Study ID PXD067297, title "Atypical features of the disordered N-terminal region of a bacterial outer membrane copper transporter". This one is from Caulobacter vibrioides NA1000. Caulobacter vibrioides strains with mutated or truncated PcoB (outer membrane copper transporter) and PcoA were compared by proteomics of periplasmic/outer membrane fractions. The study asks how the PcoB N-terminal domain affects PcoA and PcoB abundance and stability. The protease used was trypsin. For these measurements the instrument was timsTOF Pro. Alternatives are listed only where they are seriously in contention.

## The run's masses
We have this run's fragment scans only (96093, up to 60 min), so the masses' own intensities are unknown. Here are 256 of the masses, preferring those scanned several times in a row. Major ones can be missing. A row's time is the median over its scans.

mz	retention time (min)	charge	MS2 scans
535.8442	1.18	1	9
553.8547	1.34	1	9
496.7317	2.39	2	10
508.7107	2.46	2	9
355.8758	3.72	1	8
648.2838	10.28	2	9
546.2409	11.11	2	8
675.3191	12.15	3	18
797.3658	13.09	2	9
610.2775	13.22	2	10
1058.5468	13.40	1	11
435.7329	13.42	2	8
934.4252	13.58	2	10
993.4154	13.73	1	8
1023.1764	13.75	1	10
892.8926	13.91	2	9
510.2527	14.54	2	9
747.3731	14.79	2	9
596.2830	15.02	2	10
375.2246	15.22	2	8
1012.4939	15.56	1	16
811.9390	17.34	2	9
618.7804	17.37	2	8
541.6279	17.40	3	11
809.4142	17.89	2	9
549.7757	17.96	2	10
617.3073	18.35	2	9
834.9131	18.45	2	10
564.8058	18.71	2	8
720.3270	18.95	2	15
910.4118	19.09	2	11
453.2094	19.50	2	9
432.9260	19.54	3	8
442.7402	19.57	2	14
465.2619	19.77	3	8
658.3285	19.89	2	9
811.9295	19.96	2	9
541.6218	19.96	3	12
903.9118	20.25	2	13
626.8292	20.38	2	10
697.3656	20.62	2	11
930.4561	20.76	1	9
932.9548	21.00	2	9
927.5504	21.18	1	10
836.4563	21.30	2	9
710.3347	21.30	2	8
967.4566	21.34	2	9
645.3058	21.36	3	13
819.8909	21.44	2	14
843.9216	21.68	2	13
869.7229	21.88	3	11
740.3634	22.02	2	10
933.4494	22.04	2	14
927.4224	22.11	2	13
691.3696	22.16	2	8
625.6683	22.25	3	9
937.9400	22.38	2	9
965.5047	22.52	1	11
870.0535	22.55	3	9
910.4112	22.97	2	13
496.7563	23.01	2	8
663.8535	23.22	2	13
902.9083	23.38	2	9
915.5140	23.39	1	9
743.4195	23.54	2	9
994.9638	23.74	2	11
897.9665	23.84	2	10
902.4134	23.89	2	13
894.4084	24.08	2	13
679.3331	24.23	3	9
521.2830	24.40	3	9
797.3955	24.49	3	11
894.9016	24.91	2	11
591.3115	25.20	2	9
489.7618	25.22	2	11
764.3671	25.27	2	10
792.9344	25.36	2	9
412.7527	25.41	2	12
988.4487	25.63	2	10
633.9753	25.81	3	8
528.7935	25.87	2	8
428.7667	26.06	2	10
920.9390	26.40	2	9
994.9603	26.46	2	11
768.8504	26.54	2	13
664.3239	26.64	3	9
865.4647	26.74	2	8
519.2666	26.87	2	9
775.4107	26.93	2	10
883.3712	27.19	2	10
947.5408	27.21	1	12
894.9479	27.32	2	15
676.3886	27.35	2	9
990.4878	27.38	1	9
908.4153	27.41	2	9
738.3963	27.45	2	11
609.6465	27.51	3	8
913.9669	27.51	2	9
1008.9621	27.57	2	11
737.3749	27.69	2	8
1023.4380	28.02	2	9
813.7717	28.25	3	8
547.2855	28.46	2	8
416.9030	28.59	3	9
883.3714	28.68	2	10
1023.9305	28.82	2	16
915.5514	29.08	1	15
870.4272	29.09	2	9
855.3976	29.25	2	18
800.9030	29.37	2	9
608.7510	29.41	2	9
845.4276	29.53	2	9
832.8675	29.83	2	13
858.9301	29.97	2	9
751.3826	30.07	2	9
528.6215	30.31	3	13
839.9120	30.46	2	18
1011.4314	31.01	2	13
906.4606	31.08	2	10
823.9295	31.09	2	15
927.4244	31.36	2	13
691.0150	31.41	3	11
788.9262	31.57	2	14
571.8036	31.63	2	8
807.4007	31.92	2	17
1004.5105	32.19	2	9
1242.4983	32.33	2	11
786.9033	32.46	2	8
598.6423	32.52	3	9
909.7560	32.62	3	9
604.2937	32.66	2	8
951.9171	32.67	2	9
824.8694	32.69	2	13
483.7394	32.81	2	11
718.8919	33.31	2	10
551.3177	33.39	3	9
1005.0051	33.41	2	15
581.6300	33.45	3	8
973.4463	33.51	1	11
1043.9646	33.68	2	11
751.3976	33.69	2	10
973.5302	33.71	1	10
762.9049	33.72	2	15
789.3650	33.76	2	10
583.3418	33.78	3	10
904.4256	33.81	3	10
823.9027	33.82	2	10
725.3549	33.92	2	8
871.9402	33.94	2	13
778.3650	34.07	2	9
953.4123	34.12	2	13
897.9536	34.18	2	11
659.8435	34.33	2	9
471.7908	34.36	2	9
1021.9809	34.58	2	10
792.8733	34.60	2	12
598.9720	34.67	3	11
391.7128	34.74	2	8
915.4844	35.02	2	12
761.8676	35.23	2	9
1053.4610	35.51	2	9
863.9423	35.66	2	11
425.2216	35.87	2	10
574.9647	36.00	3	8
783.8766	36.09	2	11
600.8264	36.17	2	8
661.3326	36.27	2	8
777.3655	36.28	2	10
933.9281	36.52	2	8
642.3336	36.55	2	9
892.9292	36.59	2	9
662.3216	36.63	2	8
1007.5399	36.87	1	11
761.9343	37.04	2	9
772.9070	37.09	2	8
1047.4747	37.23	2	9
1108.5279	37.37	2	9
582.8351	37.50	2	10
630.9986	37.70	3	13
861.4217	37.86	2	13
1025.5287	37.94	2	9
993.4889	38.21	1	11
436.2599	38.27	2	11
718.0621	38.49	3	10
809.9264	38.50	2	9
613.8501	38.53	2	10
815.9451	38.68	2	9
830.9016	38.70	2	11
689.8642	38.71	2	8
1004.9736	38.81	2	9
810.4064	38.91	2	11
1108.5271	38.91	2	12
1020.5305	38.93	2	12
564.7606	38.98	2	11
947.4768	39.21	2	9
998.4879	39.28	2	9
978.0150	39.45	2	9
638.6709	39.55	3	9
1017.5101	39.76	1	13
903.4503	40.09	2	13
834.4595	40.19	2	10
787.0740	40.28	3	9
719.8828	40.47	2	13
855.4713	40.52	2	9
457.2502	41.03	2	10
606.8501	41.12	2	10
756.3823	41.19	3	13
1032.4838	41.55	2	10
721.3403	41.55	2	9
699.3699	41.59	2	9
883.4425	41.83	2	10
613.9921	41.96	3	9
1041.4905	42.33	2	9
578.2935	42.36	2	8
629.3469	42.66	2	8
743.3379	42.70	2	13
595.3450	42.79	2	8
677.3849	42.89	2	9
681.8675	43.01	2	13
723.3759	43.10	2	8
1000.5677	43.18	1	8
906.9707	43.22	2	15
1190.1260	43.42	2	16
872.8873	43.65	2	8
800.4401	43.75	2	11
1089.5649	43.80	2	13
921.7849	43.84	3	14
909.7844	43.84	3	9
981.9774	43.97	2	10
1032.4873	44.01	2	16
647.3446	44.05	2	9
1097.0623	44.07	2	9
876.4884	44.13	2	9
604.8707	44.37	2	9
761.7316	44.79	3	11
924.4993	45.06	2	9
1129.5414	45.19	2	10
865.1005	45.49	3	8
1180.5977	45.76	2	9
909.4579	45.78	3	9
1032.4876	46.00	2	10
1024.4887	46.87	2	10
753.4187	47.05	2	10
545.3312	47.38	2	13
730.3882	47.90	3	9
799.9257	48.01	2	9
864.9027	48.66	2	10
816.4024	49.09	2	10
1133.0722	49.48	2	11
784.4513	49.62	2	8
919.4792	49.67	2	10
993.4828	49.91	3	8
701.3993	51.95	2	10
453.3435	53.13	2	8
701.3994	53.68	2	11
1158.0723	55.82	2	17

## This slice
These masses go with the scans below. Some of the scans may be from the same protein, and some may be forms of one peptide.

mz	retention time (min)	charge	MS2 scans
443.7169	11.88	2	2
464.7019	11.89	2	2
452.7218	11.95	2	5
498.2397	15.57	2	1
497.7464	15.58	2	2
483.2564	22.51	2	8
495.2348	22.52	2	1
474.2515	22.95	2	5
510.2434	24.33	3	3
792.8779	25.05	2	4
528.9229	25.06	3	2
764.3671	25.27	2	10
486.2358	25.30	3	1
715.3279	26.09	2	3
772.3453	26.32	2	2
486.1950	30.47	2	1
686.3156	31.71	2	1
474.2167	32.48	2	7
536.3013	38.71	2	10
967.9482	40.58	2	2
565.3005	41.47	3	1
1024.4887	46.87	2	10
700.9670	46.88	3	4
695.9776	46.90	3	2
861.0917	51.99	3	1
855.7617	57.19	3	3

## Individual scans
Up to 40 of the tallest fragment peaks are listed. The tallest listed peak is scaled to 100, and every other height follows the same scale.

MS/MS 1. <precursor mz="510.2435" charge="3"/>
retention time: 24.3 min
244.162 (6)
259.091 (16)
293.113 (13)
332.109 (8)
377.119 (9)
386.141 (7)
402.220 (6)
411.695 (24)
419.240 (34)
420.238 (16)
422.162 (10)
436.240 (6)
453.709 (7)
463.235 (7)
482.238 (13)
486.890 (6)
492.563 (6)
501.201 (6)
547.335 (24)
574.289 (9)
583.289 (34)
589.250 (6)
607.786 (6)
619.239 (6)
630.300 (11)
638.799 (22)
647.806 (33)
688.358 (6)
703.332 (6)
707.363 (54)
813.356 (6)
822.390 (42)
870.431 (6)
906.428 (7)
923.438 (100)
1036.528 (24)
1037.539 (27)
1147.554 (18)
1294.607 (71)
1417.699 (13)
Match: AYEEITN[Deamidated]C[Carbamidomethyl]KPFR
Confidence: secure, 99%
From: TonB-dependent outer membrane receptor ChvT (chvT, A0A0H3CCA6)
Peaks accounted for: internal-EE (259.091) | internal-YE (293.113) | y6++ (411.695) | y3 (419.240) | y7-NH3++ (453.709) | y4 (547.335) | y9++ (583.289) | y10-H2O++ (638.799) | y10++ (647.806) | y5 (707.363) | y6 (822.390) | y7 (923.438) | y8 (1036.528) | y8 iso1 (1037.539) | y9-H2O (1147.554) | y10 (1294.607)

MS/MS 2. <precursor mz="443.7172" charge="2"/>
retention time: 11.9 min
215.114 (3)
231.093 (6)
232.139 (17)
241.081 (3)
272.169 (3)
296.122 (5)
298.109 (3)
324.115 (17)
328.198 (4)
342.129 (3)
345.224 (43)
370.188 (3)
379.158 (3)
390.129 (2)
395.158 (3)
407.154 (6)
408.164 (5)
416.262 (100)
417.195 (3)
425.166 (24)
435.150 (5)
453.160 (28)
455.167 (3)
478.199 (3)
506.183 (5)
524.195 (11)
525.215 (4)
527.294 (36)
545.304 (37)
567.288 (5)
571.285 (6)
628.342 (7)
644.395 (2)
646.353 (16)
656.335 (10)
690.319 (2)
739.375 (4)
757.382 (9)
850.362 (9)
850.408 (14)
Match: EE[Dehydrated]TEAIGR
Confidence: favoured, 80%
Alternative assignments: E[Dehydrated]ETEAIGR - outside chance, 5%; something unlisted - outside chance, 15%
From: TonB-dependent outer membrane receptor ChvT (chvT, A0A0H3CCA6)
Peaks accounted for, taking the likeliest candidate: y2-NH3 (215.114) | y2 (232.139) | b2 (241.081) | b3-H2O (324.115) | y3-NH3 (328.198) | b3 (342.129) | y3 (345.224) | y7-H2O++ (370.188) | y4 (416.262) | b4-H2O (453.160) | b5-H2O (524.195) | y5-H2O (527.294) | y5 (545.304) | y6-H2O (628.342) | y6 (646.353) | y7-H2O (739.375) | y7 (757.382)

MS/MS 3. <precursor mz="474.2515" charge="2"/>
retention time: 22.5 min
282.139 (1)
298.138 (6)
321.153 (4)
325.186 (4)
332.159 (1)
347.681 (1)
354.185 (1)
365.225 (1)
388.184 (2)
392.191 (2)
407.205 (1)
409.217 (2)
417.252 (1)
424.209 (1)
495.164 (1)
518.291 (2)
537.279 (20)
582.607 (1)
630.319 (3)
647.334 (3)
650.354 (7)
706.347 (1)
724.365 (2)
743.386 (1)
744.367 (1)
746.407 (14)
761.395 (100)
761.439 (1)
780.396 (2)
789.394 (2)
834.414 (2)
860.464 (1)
Match: SVE[Dehydrated]IGAAYR
Confidence: probable, 90%
From: TonB-dependent outer membrane receptor ChvT (chvT, A0A0H3CCA6)
Peaks accounted for: b3 (298.138) | y2-NH3 (321.153) | y3-NH3 (392.191) | y3 (409.217) | y5 (537.279) | y6 (650.354) | y7-H2O (743.386) | y7-NH3 (744.367) | y7 (761.395) | y8 (860.464)

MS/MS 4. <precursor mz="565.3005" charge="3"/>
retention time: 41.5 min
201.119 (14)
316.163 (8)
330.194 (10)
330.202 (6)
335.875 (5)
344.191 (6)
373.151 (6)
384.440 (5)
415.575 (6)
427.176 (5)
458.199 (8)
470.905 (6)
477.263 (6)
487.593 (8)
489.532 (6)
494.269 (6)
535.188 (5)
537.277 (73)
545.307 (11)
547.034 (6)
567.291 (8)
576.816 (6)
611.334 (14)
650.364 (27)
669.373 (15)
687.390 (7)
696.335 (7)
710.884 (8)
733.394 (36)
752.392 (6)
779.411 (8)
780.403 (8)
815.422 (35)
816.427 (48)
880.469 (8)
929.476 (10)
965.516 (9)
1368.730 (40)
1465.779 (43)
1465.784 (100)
Match: DLPFAK[Carbamidomethyl]SVEIGAAYR
Confidence: favoured, 70%
Alternative assignments: something unlisted - outside chance, 30%
From: TonB-dependent outer membrane receptor ChvT (chvT, A0A0H3CCA6), if the peptide is right
Peaks accounted for: y5 (537.277) | y11++ (611.334) | y6 (650.364) | y13++ (733.394) | y7 (779.411) | b7 (816.427) | y9 (965.516) | y12 (1368.730) | y13 (1465.779)

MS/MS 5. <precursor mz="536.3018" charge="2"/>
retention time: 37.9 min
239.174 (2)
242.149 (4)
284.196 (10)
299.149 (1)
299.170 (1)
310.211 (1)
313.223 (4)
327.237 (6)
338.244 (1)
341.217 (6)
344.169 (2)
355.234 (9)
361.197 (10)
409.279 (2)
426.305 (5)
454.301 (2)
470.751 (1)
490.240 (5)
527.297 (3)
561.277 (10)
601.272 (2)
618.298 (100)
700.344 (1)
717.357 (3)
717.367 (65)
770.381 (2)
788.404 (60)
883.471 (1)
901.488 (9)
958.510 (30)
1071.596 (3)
Match: IGLAVGAEWR
Confidence: secure, 99%
From: TonB-dependent outer membrane receptor ChvT (chvT, A0A0H3CCA6)
Peaks accounted for: internal-GLA (242.149) | b3 (284.196) | internal-AVGA (299.170) | a4 (327.237) | internal-GLAV (341.217) | y2-NH3 (344.169) | b4 (355.234) | y2 (361.197) | a5 (426.305) | b5 (454.301) | y9-H2O++ (470.751) | y3 (490.240) | precursor-H2O++ (527.297) | y4 (561.277) | y5-NH3 (601.272) | y5 (618.298) | y6-NH3 (700.344) | y6 (717.367) | y7 (788.404) | y8-H2O (883.471) | y8 (901.488) | y9 (958.510) | precursor (1071.596)

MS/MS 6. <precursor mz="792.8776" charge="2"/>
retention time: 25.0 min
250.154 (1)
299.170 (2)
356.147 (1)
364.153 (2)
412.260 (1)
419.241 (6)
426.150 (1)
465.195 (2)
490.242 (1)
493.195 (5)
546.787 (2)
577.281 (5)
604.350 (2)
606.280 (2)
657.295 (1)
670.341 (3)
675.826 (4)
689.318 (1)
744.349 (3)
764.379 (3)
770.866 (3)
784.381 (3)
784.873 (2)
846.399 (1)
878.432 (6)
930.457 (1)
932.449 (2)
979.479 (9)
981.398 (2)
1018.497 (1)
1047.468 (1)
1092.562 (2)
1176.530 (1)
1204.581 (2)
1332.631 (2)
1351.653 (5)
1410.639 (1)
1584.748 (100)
Against scan 1, this peptide measures about 56.03 Da heavier. Shared peaks include scan 1's y3. Shifted by that mass, divided by the ion's charge: that scan's y6 to 878.432, y7 to 979.479, y8 to 1092.562, y10++ to 675.826.
Match: AYEEITNC[Carbamidomethyl]K[Carbamidomethyl]PFR
Confidence: probable, 90%
From: TonB-dependent outer membrane receptor ChvT (chvT, A0A0H3CCA6)
Peaks accounted for: b3 (364.153) | y3 (419.241) | a4 (465.195) | y7++ (490.242) | b4 (493.195) | y8++ (546.787) | y4 (604.350) | b5 (606.280) | y10++ (675.826) | b6-H2O (689.318) | y5 (764.379) | y6 (878.432) | y7 (979.479) | b8 (981.398) | y8 (1092.562) | y9-NH3 (1204.581) | y10-H2O (1332.631) | b11 (1410.639) | precursor (1584.748)

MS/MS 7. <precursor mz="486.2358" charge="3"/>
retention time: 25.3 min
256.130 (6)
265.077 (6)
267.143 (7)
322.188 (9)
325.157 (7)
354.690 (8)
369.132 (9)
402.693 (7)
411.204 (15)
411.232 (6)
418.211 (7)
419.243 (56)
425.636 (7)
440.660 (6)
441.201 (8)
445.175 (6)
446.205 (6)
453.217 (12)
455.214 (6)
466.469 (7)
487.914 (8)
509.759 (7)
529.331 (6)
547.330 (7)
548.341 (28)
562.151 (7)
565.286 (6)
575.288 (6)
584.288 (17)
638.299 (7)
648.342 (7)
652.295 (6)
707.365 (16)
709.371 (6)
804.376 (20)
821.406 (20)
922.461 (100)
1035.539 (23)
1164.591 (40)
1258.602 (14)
Against scan 1, this peptide measures about 72.02 Da lighter. The peaks in common include scan 1's y3, y4 and y5.
Match: YEEITNC[Carbamidomethyl]KPFR
Confidence: secure, 99%
From: TonB-dependent outer membrane receptor ChvT (chvT, A0A0H3CCA6)
Peaks accounted for: y2 (322.188) | y6-NH3++ (402.693) | y6++ (411.204) | y3 (419.243) | y7-NH3++ (453.217) | y8-NH3++ (509.759) | y4 (547.330) | y10-H2O++ (638.299) | y5 (707.365) | y6-NH3 (804.376) | y6 (821.406) | y7 (922.461) | y8 (1035.539) | y9 (1164.591)

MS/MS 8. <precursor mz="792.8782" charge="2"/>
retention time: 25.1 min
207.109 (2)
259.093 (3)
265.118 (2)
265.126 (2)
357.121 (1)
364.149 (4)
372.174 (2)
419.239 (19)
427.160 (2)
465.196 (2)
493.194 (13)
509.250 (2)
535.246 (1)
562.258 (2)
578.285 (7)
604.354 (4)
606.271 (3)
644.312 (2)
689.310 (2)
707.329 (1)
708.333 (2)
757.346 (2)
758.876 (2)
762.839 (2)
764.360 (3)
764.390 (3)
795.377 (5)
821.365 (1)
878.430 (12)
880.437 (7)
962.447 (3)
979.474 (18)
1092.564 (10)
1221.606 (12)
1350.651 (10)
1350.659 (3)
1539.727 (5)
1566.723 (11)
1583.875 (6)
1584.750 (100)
The same precursor as scan 6 and at about the same time. Shared peaks include scan 6's b4, b5, y3, y4, y5, y6, y7 and y8.
Match: AYEEITNC[Carbamidomethyl]K[Carbamidomethyl]PFR
Confidence: probable, 90%
From: TonB-dependent outer membrane receptor ChvT (chvT, A0A0H3CCA6)
Peaks accounted for: a2 (207.109) | internal-EE (259.093) | b3 (364.149) | internal-EEI (372.174) | y3 (419.239) | a4 (465.196) | b4 (493.194) | a5 (578.285) | y4 (604.354) | b5 (606.271) | b6-H2O (689.310) | b6 (707.329) | y11++ (757.346) | y5 (764.390) | b7 (821.365) | y6 (878.430) | y7-NH3 (962.447) | y7 (979.474) | y8 (1092.564) | y9 (1221.606) | y10 (1350.651) | precursor (1584.750)

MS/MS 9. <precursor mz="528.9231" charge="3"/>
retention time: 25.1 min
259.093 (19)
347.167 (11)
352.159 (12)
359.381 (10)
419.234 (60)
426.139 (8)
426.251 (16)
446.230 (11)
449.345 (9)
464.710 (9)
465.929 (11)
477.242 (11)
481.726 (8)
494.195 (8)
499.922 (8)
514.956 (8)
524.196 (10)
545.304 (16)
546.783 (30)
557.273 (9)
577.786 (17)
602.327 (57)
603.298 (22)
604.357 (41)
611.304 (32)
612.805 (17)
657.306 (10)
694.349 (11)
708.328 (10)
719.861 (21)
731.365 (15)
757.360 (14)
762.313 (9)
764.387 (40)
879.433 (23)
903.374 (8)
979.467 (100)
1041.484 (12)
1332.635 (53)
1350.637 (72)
Same neutral mass as scan 8, in a different charge state and at about the same time. The peaks in common include scan 8's y3, y4, y5, y7, y10 and y11++.
Match: AYEEITNC[Carbamidomethyl]K[Carbamidomethyl]PFR
Confidence: probable, 90%
From: TonB-dependent outer membrane receptor ChvT (chvT, A0A0H3CCA6)
Peaks accounted for: internal-EE (259.093) | y3 (419.234) | y7-NH3++ (481.726) | y8++ (546.783) | y4 (604.357) | y9++ (611.304) | y11++ (757.360) | y5 (764.387) | y7 (979.467) | y10-H2O (1332.635) | y10 (1350.637)

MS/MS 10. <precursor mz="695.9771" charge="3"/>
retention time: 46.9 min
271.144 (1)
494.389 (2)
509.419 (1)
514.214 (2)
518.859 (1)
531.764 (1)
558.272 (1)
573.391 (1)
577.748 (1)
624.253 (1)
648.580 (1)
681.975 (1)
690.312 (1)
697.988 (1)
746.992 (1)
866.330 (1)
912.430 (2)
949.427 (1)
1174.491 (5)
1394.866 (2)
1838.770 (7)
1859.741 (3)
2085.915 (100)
Match: ILFMNTGPDFPTSSYETK and a calcium ion in place of two protons (+37.947 Da), position not fixed by the fragments
Confidence: uncertain, 40%
Alternative assignments: something unlisted - uncertain, 60%
From: TonB-dependent outer membrane receptor ChvT (chvT, A0A0H3CCA6), if the peptide is right
Peaks accounted for: precursor-NH3+++ (690.312) | y8 (912.430) | b10 (1174.491) | b16 (1838.770) | y16 (1859.741) | precursor (2085.915)

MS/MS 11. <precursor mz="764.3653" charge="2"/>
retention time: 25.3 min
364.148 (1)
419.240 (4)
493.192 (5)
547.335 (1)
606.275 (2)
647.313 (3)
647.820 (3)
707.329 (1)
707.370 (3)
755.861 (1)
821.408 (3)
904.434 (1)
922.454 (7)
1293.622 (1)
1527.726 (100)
Compared with scan 6, this peptide measures about 57.02 Da lighter. Recurring here: scan 6's b3, b4, b5 and y3. Shifted by that mass, divided by the ion's charge: that scan's y4 to 547.335, y5 to 707.370, y6 to 821.408, y7 to 922.454, y10++ to 647.313.
Match: AYEEITNC[Carbamidomethyl]KPFR
Confidence: secure, 99%
From: TonB-dependent outer membrane receptor ChvT (chvT, A0A0H3CCA6)
Peaks accounted for: b3 (364.148) | y3 (419.240) | b4 (493.192) | y4 (547.335) | b5 (606.275) | y10++ (647.313) | y10++ iso1 (647.820) | b6 (707.329) | y5 (707.370) | precursor-NH3++ (755.861) | y6 (821.408) | y7-H2O (904.434) | y7 (922.454) | y10 (1293.622) | precursor (1527.726)

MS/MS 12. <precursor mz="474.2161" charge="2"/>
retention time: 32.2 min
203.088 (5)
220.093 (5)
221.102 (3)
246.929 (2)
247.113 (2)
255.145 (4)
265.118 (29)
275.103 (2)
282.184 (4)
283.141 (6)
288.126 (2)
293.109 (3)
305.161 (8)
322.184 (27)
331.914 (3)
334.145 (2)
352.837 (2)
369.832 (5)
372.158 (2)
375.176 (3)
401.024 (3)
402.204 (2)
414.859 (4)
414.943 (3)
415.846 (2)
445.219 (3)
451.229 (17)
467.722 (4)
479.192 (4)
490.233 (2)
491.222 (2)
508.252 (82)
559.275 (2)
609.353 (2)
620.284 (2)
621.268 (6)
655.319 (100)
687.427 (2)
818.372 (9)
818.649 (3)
Match: EYFGEFR
Confidence: secure, 99%
From: TonB-dependent outer membrane receptor ChvT (chvT, A0A0H3CCA6)
Peaks accounted for: a2 (265.118) | b2-H2O (275.103) | b2 (293.109) | y2-NH3 (305.161) | y2 (322.184) | y3 (451.229) | b4-H2O (479.192) | y4-H2O (490.233) | y4-NH3 (491.222) | y4 (508.252) | y5 (655.319) | y6 (818.372)

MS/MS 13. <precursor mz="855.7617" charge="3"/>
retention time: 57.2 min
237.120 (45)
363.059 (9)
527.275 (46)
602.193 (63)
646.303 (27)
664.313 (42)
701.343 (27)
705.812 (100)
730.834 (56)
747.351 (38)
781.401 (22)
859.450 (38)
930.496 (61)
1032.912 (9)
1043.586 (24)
Match: VFGPGGMTQDAANYLLAEINVQEK
Confidence: uncertain, 60%
Alternative assignments: something unlisted - uncertain, 40%
From: TonB-dependent outer membrane receptor ChvT (chvT, A0A0H3CCA6), if the peptide is right
Peaks accounted for: b7 (646.303) | b8 (747.351) | y7 (859.450) | y8 (930.496) | y9 (1043.586)

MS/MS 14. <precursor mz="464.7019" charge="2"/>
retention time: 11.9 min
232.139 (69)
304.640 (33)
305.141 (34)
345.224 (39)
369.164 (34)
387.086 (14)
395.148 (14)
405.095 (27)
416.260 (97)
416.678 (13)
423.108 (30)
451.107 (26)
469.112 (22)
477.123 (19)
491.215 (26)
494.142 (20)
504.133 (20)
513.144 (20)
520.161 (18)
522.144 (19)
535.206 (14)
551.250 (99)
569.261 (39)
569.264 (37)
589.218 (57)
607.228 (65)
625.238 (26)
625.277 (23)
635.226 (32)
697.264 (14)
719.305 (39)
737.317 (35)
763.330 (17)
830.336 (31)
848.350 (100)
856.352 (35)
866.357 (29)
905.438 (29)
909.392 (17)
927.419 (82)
Match: EETEAIGR with an aluminium ion in place of three protons (+23.958 Da); the site is not settled
Confidence: probable, 90%
From: TonB-dependent outer membrane receptor ChvT (chvT, A0A0H3CCA6)
Peaks accounted for: y2 (232.139) | y3 (345.224) | internal-E[Cation:Al]AIG (395.148) | y4 (416.260) | b4 (513.144) | y5-H2O (551.250) | y5 (569.261) | b6 (697.264)

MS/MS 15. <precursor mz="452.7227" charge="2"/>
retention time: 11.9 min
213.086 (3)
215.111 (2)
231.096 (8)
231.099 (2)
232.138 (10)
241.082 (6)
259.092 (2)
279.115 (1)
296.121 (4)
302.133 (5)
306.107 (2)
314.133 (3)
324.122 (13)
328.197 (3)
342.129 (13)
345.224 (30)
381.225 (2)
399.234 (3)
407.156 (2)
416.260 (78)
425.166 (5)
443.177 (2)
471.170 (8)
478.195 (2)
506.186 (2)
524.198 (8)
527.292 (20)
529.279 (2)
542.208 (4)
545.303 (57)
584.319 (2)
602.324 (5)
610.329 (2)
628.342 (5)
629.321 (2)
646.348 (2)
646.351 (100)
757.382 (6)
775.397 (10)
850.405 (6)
Against scan 14, the neutral mass is about 23.96 Da lighter. Recurring here: that scan's y2, y3 and y4. Moved by the same mass: that scan's y5 to 545.303.
Match: EETEAIGR
Confidence: secure, 99%
From: TonB-dependent outer membrane receptor ChvT (chvT, A0A0H3CCA6)
Peaks accounted for: internal-ET-H2O (213.086) | y2-NH3 (215.111) | internal-ET (231.096) | a2 (231.099) | y2 (232.138) | b2-H2O (241.082) | b2 (259.092) | internal-TEA (302.133) | y3-NH3 (328.197) | b3-H2O (342.129) | y3 (345.224) | y4-NH3 (399.234) | y4 (416.260) | b4-H2O (471.170) | y5-H2O (527.292) | b5-H2O (542.208) | y5 (545.303) | y6-H2O (628.342) | y6-NH3 (629.321) | y6 (646.351) | y7-H2O (757.382) | y7 (775.397)

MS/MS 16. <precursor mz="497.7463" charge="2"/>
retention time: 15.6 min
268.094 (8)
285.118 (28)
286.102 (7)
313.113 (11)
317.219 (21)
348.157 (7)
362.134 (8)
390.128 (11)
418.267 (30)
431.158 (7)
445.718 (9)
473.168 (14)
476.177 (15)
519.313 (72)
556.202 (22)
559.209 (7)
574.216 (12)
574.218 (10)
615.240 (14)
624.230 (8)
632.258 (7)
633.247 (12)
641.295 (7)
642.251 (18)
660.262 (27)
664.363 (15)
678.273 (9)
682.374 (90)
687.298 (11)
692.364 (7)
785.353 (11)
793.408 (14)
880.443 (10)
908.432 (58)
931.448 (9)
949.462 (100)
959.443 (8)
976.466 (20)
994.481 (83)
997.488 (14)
Match: NSE[Dehydrated]YTTIGK
Confidence: favoured, 75%
Alternative assignments: NS[Dehydrated]EYTTIGK - outside chance, 15%
From: TonB-dependent outer membrane receptor ChvT (chvT, A0A0H3CCA6)
Peaks accounted for, taking the likeliest candidate: a3 (285.118) | b3 (313.113) | y3 (317.219) | internal-SE[Dehydrated]Y (362.134) | y4 (418.267) | b4 (476.177) | y5 (519.313) | b5-H2O (559.209) | b6-H2O (660.262) | y6-H2O (664.363) | b6 (678.273) | y6 (682.374) | y7 (793.408) | y8 (880.443) | precursor (994.481)

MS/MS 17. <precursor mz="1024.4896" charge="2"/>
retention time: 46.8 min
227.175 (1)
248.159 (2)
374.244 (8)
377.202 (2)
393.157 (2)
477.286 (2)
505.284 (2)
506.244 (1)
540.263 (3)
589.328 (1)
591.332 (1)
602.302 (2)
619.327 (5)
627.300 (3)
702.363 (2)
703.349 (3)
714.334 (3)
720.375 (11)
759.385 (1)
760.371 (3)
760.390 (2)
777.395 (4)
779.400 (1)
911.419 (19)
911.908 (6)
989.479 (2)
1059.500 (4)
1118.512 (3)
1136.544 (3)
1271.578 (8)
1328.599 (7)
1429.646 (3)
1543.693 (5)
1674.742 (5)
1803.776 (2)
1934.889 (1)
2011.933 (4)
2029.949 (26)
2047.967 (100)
Match: ILFMNTGPDFPTSSYETK
Confidence: secure, 99%
From: TonB-dependent outer membrane receptor ChvT (chvT, A0A0H3CCA6)
Peaks accounted for: b2 (227.175) | y2 (248.159) | b3 (374.244) | y3 (377.202) | internal-FMN (393.157) | a4 (477.286) | b4 (505.284) | internal-LFMN (506.244) | y4 (540.263) | a5 (591.332) | b5-NH3 (602.302) | b5 (619.327) | y5 (627.300) | b6-H2O (702.363) | b6-NH3 (703.349) | y6 (714.334) | b6 (720.375) | b7-H2O (759.385) | b7-NH3 (760.371) | b7 (777.395) | b9 (989.479) | y9 (1059.500) | b10 (1136.544) | y11 (1271.578) | y12 (1328.599) | y13 (1429.646) | y14 (1543.693) | y15 (1674.742) | y16-H2O (1803.776) | y17 (1934.889) | precursor (2047.967)

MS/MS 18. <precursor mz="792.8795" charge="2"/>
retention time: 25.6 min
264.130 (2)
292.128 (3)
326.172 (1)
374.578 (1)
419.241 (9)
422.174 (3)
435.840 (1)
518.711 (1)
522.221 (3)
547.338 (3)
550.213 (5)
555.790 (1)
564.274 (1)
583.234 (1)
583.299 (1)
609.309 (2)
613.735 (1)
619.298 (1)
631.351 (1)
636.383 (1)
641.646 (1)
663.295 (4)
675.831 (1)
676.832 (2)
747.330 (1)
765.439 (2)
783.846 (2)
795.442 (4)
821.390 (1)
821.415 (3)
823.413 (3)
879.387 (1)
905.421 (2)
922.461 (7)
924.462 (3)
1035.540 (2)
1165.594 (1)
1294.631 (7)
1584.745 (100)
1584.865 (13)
Compared with scan 11, this peptide measures about 57.03 Da heavier. The peaks in common include scan 11's y3, y4, y6 and y7. Moved by the same mass: that scan's b4 to 550.213, b5 to 663.295.
Match: [Carbamidomethyl]-AYEEITNC[Carbamidomethyl]KPFR
Confidence: uncertain, 50%
Alternative assignments: AYEE[Carbamidomethyl]ITNC[Carbamidomethyl]KPFR - outside chance, 10%; AYE[Carbamidomethyl]EITNC[Carbamidomethyl]KPFR - outside chance, 10%; something unlisted - outside chance, 30%
From: TonB-dependent outer membrane receptor ChvT (chvT, A0A0H3CCA6), if the peptide is right
Peaks accounted for, taking the likeliest candidate: a2 (264.130) | b2 (292.128) | y3 (419.241) | a4 (522.221) | y4 (547.338) | b4 (550.213) | b5 (663.295) | y6 (821.415) | y7-NH3 (905.421) | y7 (922.461) | y8 (1035.540) | precursor (1584.745)

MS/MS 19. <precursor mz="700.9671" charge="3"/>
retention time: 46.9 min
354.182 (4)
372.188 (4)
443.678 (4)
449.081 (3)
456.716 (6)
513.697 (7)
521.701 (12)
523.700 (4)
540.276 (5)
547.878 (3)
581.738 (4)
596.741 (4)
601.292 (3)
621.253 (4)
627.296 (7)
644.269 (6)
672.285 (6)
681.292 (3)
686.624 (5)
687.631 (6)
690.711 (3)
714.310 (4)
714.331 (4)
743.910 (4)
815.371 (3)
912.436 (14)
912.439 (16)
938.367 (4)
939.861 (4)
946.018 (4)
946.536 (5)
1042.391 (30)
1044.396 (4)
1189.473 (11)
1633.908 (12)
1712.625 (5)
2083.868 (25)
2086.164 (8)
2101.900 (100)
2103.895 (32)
Match: ILFMNTGPDFPTSSYETK with an iron(III) ion in place of three protons (+52.911 Da) (unlocalised)
Confidence: uncertain, 40%
Alternative assignments: something unlisted - uncertain, 60%
From: TonB-dependent outer membrane receptor ChvT (chvT, A0A0H3CCA6), if the peptide is right
Peaks accounted for: y8++ (456.716) | y4 (540.276) | y5 (627.296) | y6 (714.331) | y7 (815.371) | y8 (912.436) | b9 (1042.391) | b10 (1189.473)

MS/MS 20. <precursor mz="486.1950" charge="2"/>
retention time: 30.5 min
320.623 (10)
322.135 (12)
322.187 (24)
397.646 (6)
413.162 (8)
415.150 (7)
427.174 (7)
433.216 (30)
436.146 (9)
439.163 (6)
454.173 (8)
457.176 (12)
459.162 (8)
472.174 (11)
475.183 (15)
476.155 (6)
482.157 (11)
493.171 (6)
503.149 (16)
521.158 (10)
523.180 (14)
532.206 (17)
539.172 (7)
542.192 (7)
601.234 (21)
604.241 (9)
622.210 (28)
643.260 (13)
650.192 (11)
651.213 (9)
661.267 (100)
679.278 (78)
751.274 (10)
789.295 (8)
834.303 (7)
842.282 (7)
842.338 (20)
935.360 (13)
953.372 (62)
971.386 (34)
Against scan 12, this peptide measures about 23.96 Da heavier. Recurring here: that scan's y2. Moved by the same mass: that scan's y3 to 475.183, y4 to 532.206, y5 to 679.278, y6 to 842.338.
Match: EYFGEFR + an aluminium ion in place of three protons (+23.958 Da) (site open)
Confidence: probable, 90%
From: TonB-dependent outer membrane receptor ChvT (chvT, A0A0H3CCA6)
Peaks accounted for: y2 (322.187) | y6-NH3++ (413.162) | y3-H2O (457.176) | y3 (475.183) | internal-YFGE[Cation:Al] (521.158) | y4 (532.206) | a5 (622.210) | b5 (650.192) | y5-H2O (661.267) | y5 (679.278) | y6 (842.338)

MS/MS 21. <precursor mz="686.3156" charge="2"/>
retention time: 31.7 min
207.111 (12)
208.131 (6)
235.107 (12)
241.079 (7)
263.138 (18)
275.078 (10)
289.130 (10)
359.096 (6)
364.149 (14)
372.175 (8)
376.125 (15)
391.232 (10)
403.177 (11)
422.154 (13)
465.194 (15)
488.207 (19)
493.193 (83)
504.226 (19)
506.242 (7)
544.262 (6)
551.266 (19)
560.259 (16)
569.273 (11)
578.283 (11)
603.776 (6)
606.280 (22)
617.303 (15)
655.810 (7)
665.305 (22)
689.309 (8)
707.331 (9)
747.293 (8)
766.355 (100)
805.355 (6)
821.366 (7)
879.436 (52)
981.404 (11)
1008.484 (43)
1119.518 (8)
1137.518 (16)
Compared with scan 11, the neutral mass is about 156.10 Da lighter. The peaks in common include that scan's b3, b4, b5 and b6. Shifted by that mass: scan 11's y3 to 263.138 (y2 here), y4 to 391.232 (y3 here), y5 to 551.266 (y4 here), y6 to 665.305 (y5 here), y7 to 766.355 (y6 here).
Match: AYEEITNC[Carbamidomethyl]KPF
Confidence: secure, 99%
From: TonB-dependent outer membrane receptor ChvT (chvT, A0A0H3CCA6)
Peaks accounted for: a2 (207.111) | b2 (235.107) | y2 (263.138) | internal-C[Carbamidomethyl]K (289.130) | b3 (364.149) | internal-EEI (372.175) | internal-TNC[Carbamidomethyl] (376.125) | y3 (391.232) | internal-NC[Carbamidomethyl]K (403.177) | internal-YEE (422.154) | a4 (465.194) | b4 (493.193) | internal-TNC[Carbamidomethyl]K (504.226) | y4 (551.266) | y9-H2O++ (560.259) | y9++ (569.273) | a5 (578.283) | b10++ (603.776) | b5 (606.280) | y5 (665.305) | b6-H2O (689.309) | b6 (707.331) | y6 (766.355) | b7 (821.366) | y7 (879.436) | b8 (981.404) | y8 (1008.484) | y9-H2O (1119.518) | y9 (1137.518)

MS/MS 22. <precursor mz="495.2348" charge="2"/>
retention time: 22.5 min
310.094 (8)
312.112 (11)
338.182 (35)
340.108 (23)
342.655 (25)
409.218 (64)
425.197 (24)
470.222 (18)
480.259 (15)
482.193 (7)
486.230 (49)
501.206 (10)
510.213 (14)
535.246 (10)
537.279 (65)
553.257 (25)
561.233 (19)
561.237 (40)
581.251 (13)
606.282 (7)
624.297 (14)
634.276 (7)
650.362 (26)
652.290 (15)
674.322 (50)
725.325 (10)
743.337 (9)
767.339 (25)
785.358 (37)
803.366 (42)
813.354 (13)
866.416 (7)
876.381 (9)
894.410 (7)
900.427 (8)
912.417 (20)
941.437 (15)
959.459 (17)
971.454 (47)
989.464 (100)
Compared with scan 3, this peptide measures about 41.97 Da heavier. Shared peaks include that scan's y3, y5 and y6. Moved by the same mass: scan 3's b3 to 340.108, y7 to 803.366.
Match: SVEIGAAYR with an aluminium ion in place of three protons (+23.958 Da) (unlocalised)
Confidence: probable, 90%
From: TonB-dependent outer membrane receptor ChvT (chvT, A0A0H3CCA6)
Peaks accounted for: a3 (312.112) | y2 (338.182) | b3 (340.108) | y3 (409.218) | y4 (480.259) | precursor-H2O++ (486.230) | b5 (510.213) | y5 (537.279) | a6 (553.257) | b6 (581.251) | a7 (624.297) | b7-H2O (634.276) | y6 (650.362) | b7 (652.290) | y7-H2O (785.358) | y7 (803.366) | precursor (989.464)

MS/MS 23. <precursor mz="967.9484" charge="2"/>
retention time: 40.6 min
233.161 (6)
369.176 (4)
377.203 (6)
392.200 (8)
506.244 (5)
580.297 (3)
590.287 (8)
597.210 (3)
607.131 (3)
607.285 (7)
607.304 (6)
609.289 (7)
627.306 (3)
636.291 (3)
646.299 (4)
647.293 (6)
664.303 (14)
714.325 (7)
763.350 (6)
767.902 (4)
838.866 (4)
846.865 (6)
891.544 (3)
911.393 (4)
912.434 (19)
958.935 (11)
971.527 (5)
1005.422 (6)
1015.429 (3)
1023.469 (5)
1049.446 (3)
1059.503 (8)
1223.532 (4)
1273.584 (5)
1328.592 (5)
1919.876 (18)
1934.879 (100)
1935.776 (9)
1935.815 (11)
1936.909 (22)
Compared with scan 17, this peptide measures about 113.08 Da lighter. The peaks in common include scan 17's y3, y5, y6, y9 and y12. Moved by the same mass: that scan's b4 to 392.200 (b3 here), b5 to 506.244 (b4 here), b6 to 607.285 (b5 here), b7 to 664.303 (b6 here), b10 to 1023.469 (b9 here).
Match: LFMNTGPDFPTSSYETK
Confidence: secure, 99%
From: TonB-dependent outer membrane receptor ChvT (chvT, A0A0H3CCA6)
Peaks accounted for: a2 (233.161) | y3 (377.203) | b3 (392.200) | b4 (506.244) | b5 (607.285) | y5-H2O (609.289) | y5 (627.306) | y11++ (636.291) | b6-H2O (646.299) | b6-NH3 (647.293) | b6 (664.303) | y6 (714.325) | y14-H2O++ (763.350) | y16++ (911.393) | y8 (912.434) | precursor-H2O++ (958.935) | b9 (1023.469) | y9 (1059.503) | y12 (1328.592) | precursor (1934.879)

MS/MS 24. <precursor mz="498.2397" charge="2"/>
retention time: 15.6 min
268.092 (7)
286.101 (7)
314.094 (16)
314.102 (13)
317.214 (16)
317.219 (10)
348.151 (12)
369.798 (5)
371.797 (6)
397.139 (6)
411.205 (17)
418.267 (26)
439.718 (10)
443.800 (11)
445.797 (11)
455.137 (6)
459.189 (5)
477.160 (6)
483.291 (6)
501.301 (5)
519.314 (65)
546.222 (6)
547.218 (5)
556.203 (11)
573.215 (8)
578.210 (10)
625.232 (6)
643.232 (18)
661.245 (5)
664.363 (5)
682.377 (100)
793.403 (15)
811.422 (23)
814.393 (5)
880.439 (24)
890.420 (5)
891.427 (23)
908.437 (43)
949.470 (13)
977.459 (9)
Match: N[Ammonia-loss]SEYTTIGK
Confidence: favoured, 75%
Alternative assignments: something unlisted - outside chance, 25%
From: TonB-dependent outer membrane receptor ChvT (chvT, A0A0H3CCA6), if the peptide is right
Peaks accounted for: a3 (286.101) | b3 (314.102) | y3 (317.219) | y4 (418.267) | b4 (477.160) | y5-H2O (501.301) | y5 (519.314) | b5 (578.210) | b6-H2O (661.245) | y6-H2O (664.363) | y6 (682.377) | y7 (811.422) | y8-H2O (880.439)

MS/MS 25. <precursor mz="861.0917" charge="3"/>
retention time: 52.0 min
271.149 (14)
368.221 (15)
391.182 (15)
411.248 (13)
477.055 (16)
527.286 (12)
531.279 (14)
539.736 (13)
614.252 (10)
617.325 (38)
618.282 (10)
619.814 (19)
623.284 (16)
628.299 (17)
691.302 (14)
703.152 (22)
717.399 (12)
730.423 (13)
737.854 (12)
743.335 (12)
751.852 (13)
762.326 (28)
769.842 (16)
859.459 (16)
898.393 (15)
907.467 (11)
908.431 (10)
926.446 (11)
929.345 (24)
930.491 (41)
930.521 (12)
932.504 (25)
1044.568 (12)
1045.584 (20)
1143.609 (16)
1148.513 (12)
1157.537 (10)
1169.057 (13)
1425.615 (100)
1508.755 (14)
Match: VFGPGGM[Oxidation]TQDAANYLLAEINVQEK
Confidence: probable, 90%
From: TonB-dependent outer membrane receptor ChvT (chvT, A0A0H3CCA6)
Peaks accounted for: y5 (617.325) | y12++ (717.399) | y6 (730.423) | y7 (859.459) | y8 (930.491) | b12 (1148.513) | b14 (1425.615)

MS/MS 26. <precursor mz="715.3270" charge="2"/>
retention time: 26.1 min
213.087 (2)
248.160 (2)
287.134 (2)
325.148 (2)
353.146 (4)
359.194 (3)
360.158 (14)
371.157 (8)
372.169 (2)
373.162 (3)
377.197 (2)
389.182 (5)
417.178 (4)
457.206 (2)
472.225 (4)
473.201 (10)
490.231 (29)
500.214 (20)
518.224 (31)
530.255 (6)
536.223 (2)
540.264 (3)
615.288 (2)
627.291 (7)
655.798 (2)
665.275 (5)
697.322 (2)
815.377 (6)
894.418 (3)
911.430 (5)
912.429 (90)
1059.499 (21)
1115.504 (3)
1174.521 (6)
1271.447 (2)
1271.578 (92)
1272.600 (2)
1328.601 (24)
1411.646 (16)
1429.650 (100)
Compared with scan 23, the neutral mass is about 505.24 Da lighter. The peaks in common include that scan's y3, y5, y8, y9 and y12. Shifted by that mass: that scan's b9 to 518.224 (b5 here).
Match: TGPDFPTSSYETK
Confidence: secure, 99%
From: TonB-dependent outer membrane receptor ChvT (chvT, A0A0H3CCA6)
Peaks accounted for: internal-PD (213.087) | y2 (248.160) | b4-H2O (353.146) | y3-H2O (359.194) | internal-PDF (360.158) | b4 (371.157) | y3 (377.197) | internal-GPDF (417.178) | internal-PDFP (457.206) | a5 (490.231) | b5-H2O (500.214) | b5 (518.224) | y9++ (530.255) | y4 (540.264) | b6 (615.288) | y5 (627.291) | y12-H2O++ (655.798) | internal-PTSSYE (665.275) | y7 (815.377) | y8-H2O (894.418) | y8 (912.429) | y9 (1059.499) | y10 (1174.521) | y11 (1271.578) | y12 (1328.601) | precursor (1429.650)

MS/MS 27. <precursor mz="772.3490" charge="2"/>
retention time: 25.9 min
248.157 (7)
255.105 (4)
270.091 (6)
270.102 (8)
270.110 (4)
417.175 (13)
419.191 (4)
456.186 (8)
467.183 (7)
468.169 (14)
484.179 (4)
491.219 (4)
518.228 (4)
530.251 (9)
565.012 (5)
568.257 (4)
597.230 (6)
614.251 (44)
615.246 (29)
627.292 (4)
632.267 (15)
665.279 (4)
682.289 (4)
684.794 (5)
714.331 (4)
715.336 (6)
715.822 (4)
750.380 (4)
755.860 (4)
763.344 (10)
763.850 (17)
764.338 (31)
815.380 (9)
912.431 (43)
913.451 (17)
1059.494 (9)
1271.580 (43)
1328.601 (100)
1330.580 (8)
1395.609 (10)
Compared with scan 26, this peptide measures about 114.04 Da heavier. Shared peaks include that scan's y2, y5, y7, y8, y9, y9++, y11 and y12. Moved by the same mass: scan 26's b5 to 632.267 (b6 here).
Match: NTGPDFPTSSYETK
Confidence: secure, 99%
From: TonB-dependent outer membrane receptor ChvT (chvT, A0A0H3CCA6)
Peaks accounted for: y2 (248.157) | b3-H2O (255.105) | internal-GPD (270.110) | internal-GPDF (417.175) | b5-H2O (467.183) | b5-NH3 (468.169) | y9++ (530.251) | b6-H2O (614.251) | b6-NH3 (615.246) | y5 (627.292) | b6 (632.267) | internal-PTSSYE (665.279) | y6 (714.331) | y13++ (715.336) | precursor-H2O++ (763.344) | precursor-H2O++ iso1 (763.850) | y7 (815.380) | y8 (912.431) | y9 (1059.494) | y11 (1271.580) | y12 (1328.601)

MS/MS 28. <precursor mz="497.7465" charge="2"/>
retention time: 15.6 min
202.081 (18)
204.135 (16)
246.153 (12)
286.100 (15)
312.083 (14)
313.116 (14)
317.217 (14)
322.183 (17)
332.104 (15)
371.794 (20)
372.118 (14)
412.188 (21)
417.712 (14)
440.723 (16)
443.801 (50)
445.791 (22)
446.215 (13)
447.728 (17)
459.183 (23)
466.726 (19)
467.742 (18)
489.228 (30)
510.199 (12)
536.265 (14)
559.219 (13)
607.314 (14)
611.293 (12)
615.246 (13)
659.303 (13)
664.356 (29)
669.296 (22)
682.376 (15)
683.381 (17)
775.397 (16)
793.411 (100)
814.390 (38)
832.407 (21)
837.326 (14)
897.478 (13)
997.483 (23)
Match: NSE[Dehydrated]YTTIGK
Confidence: uncertain, 45%
Alternative assignments: NSEYT[Dehydrated]TIGK - outside chance, 25%; NSEYTT[Dehydrated]IGK - outside chance, 20%
From: TonB-dependent outer membrane receptor ChvT (chvT, A0A0H3CCA6)
Peaks accounted for, taking the likeliest candidate: b2 (202.081) | y2 (204.135) | b3 (313.116) | y3 (317.217) | y8++ (440.723) | precursor-NH3++ (489.228) | b5-H2O (559.219) | y6-H2O (664.356) | y6 (682.376) | y7-H2O (775.397) | y7 (793.411)

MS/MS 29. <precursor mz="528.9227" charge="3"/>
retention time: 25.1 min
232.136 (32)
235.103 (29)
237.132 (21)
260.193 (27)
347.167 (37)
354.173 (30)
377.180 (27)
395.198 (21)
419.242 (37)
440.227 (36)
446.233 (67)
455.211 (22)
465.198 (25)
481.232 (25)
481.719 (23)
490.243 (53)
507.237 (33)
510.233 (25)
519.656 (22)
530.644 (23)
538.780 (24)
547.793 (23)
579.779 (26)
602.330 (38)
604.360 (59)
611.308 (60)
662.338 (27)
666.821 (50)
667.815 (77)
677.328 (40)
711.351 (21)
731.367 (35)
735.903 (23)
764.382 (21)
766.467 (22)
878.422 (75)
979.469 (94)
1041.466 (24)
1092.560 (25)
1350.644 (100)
Same precursor as scan 9 and at about the same time. Recurring here: scan 9's y3, y4, y5, y7, y9++ and y10.
Match: AYEEITNC[Carbamidomethyl]K[Carbamidomethyl]PFR
Confidence: probable, 90%
From: TonB-dependent outer membrane receptor ChvT (chvT, A0A0H3CCA6)
Peaks accounted for: b2 (235.103) | y3 (419.242) | y7-H2O++ (481.232) | y7++ (490.243) | y4 (604.360) | y9++ (611.308) | y10-H2O++ (666.821) | y5 (764.382) | y6 (878.422) | y7 (979.469) | y8 (1092.560) | y10 (1350.644)

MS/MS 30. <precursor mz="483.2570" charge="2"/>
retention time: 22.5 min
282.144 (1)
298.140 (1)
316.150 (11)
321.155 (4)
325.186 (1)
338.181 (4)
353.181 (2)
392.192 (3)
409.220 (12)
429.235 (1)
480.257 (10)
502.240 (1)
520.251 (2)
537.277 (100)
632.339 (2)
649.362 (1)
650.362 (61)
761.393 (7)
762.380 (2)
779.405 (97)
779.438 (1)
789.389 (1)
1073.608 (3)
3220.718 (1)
Against scan 3, this peptide measures about 18.01 Da heavier. The peaks in common include that scan's y3, y5 and y6. Moved by the same mass: that scan's b3 to 316.150, y7 to 779.405.
Match: SVEIGAAYR
Confidence: secure, 99%
From: TonB-dependent outer membrane receptor ChvT (chvT, A0A0H3CCA6)
Peaks accounted for: b3-H2O (298.140) | b3 (316.150) | y2-NH3 (321.155) | y2 (338.181) | y3-NH3 (392.192) | y3 (409.220) | b4 (429.235) | y4 (480.257) | y5-NH3 (520.251) | y5 (537.277) | y6 (650.362) | y7-H2O (761.393) | y7-NH3 (762.380) | y7 (779.405)

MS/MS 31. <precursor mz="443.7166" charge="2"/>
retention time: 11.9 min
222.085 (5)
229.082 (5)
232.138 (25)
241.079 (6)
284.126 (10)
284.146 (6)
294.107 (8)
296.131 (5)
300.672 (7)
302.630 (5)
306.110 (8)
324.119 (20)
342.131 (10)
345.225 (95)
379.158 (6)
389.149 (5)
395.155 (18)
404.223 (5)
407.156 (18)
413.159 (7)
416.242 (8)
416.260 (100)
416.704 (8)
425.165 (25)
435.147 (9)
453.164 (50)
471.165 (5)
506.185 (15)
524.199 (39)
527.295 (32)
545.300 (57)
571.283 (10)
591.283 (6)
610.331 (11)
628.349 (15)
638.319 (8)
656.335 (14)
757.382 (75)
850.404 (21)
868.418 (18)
Compared with scan 15, the neutral mass is about 18.01 Da lighter. Recurring here: scan 15's y2, y3, y4 and y5. Moved by the same mass: that scan's y6 to 628.349, y7 to 757.382.
Match: EET[Dehydrated]EAIGR
Confidence: probable, 85%
Alternative assignments: something unlisted - outside chance, 15%
From: TonB-dependent outer membrane receptor ChvT (chvT, A0A0H3CCA6)
Peaks accounted for: y2 (232.138) | b2-H2O (241.079) | b3-H2O (324.119) | b3 (342.131) | y3 (345.225) | y4 (416.260) | b4-H2O (453.164) | b4 (471.165) | b5-H2O (524.199) | y5-H2O (527.295) | y5 (545.300) | y6-H2O (610.331) | y6 (628.349) | y7 (757.382)

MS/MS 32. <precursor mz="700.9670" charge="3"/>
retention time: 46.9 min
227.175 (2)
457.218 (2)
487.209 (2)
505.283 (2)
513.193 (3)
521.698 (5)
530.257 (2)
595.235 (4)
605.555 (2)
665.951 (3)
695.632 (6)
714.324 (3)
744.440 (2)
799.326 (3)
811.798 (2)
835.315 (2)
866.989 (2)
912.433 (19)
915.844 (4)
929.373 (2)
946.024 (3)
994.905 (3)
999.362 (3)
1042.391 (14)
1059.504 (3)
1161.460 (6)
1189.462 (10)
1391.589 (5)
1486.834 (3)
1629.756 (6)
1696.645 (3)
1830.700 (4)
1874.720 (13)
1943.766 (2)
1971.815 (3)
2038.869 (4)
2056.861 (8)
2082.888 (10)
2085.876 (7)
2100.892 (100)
Match: ILFMNTGPDFPTSSYETK + an iron(III) ion in place of three protons (+52.911 Da) (site open)
Confidence: uncertain, 40%
Alternative assignments: something unlisted - uncertain, 60%
From: TonB-dependent outer membrane receptor ChvT (chvT, A0A0H3CCA6), if the peptide is right
Peaks accounted for: b2 (227.175) | b4 (505.283) | y9++ (530.257) | y6 (714.324) | y8 (912.433) | b9 (1042.391) | y9 (1059.504) | a10 (1161.460) | b10 (1189.462) | y16 (1874.720) | precursor (2100.892)

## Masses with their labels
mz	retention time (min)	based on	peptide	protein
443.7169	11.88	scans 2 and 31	EET[Dehydrated]EAIGR	chvT
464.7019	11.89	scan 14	EETEAIGR with an aluminium ion in place of three protons (+23.958 Da) (unlocalised)	chvT
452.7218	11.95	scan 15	EETEAIGR	chvT
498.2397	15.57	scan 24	N[Ammonia-loss]SEYTTIGK (uncertain)	chvT, if the peptide is right
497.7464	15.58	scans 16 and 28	NSE[Dehydrated]YTTIGK (site uncertain)	chvT
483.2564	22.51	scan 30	SVEIGAAYR	chvT
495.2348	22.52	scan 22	SVEIGAAYR with an aluminium ion in place of three protons (+23.958 Da); the site is not settled	chvT
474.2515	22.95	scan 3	SVE[Dehydrated]IGAAYR	chvT
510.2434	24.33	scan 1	AYEEITN[Deamidated]C[Carbamidomethyl]KPFR	chvT
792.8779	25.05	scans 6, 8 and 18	AYEEITNC[Carbamidomethyl]K[Carbamidomethyl]PFR	chvT
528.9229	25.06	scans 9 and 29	AYEEITNC[Carbamidomethyl]K[Carbamidomethyl]PFR	chvT
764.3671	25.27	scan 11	AYEEITNC[Carbamidomethyl]KPFR	chvT
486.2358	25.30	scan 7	YEEITNC[Carbamidomethyl]KPFR	chvT
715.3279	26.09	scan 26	TGPDFPTSSYETK	chvT
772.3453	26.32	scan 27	NTGPDFPTSSYETK	chvT
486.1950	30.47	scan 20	EYFGEFR with an aluminium ion in place of three protons (+23.958 Da); the site is not settled	chvT
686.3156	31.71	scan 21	AYEEITNC[Carbamidomethyl]KPF	chvT
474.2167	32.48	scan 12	EYFGEFR	chvT
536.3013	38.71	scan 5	IGLAVGAEWR	chvT
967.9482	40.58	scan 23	LFMNTGPDFPTSSYETK	chvT
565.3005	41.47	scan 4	DLPFAK[Carbamidomethyl]SVEIGAAYR (uncertain)	chvT, if the peptide is right
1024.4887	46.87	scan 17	ILFMNTGPDFPTSSYETK	chvT
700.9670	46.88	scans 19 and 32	ILFMNTGPDFPTSSYETK with an iron(III) ion in place of three protons (+52.911 Da); the site is not settled (only a guess)	chvT, if the peptide is right
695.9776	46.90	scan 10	ILFMNTGPDFPTSSYETK + a calcium ion in place of two protons (+37.947 Da) (site open) (only a guess)	chvT, if the peptide is right
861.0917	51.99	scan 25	VFGPGGM[Oxidation]TQDAANYLLAEINVQEK	chvT
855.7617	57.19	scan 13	VFGPGGMTQDAANYLLAEINVQEK (uncertain)	chvT, if the peptide is right

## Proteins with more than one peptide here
- Scans 1, 2, 3, 5, 6, 7, 8, 9, 11, 12, 14, 15, 16, 17, 20, 21, 22, 23, 25, 26, 27, 28, 29, 30 and 31: 13 peptides of TonB-dependent outer membrane receptor ChvT (chvT, A0A0H3CCA6). These scans cover residues 592-627, 650-659, 661-668, 676-700 and 712-729 of its 1093 residues. Scans 4, 10, 13, 18, 19, 24 and 32 may belong here too.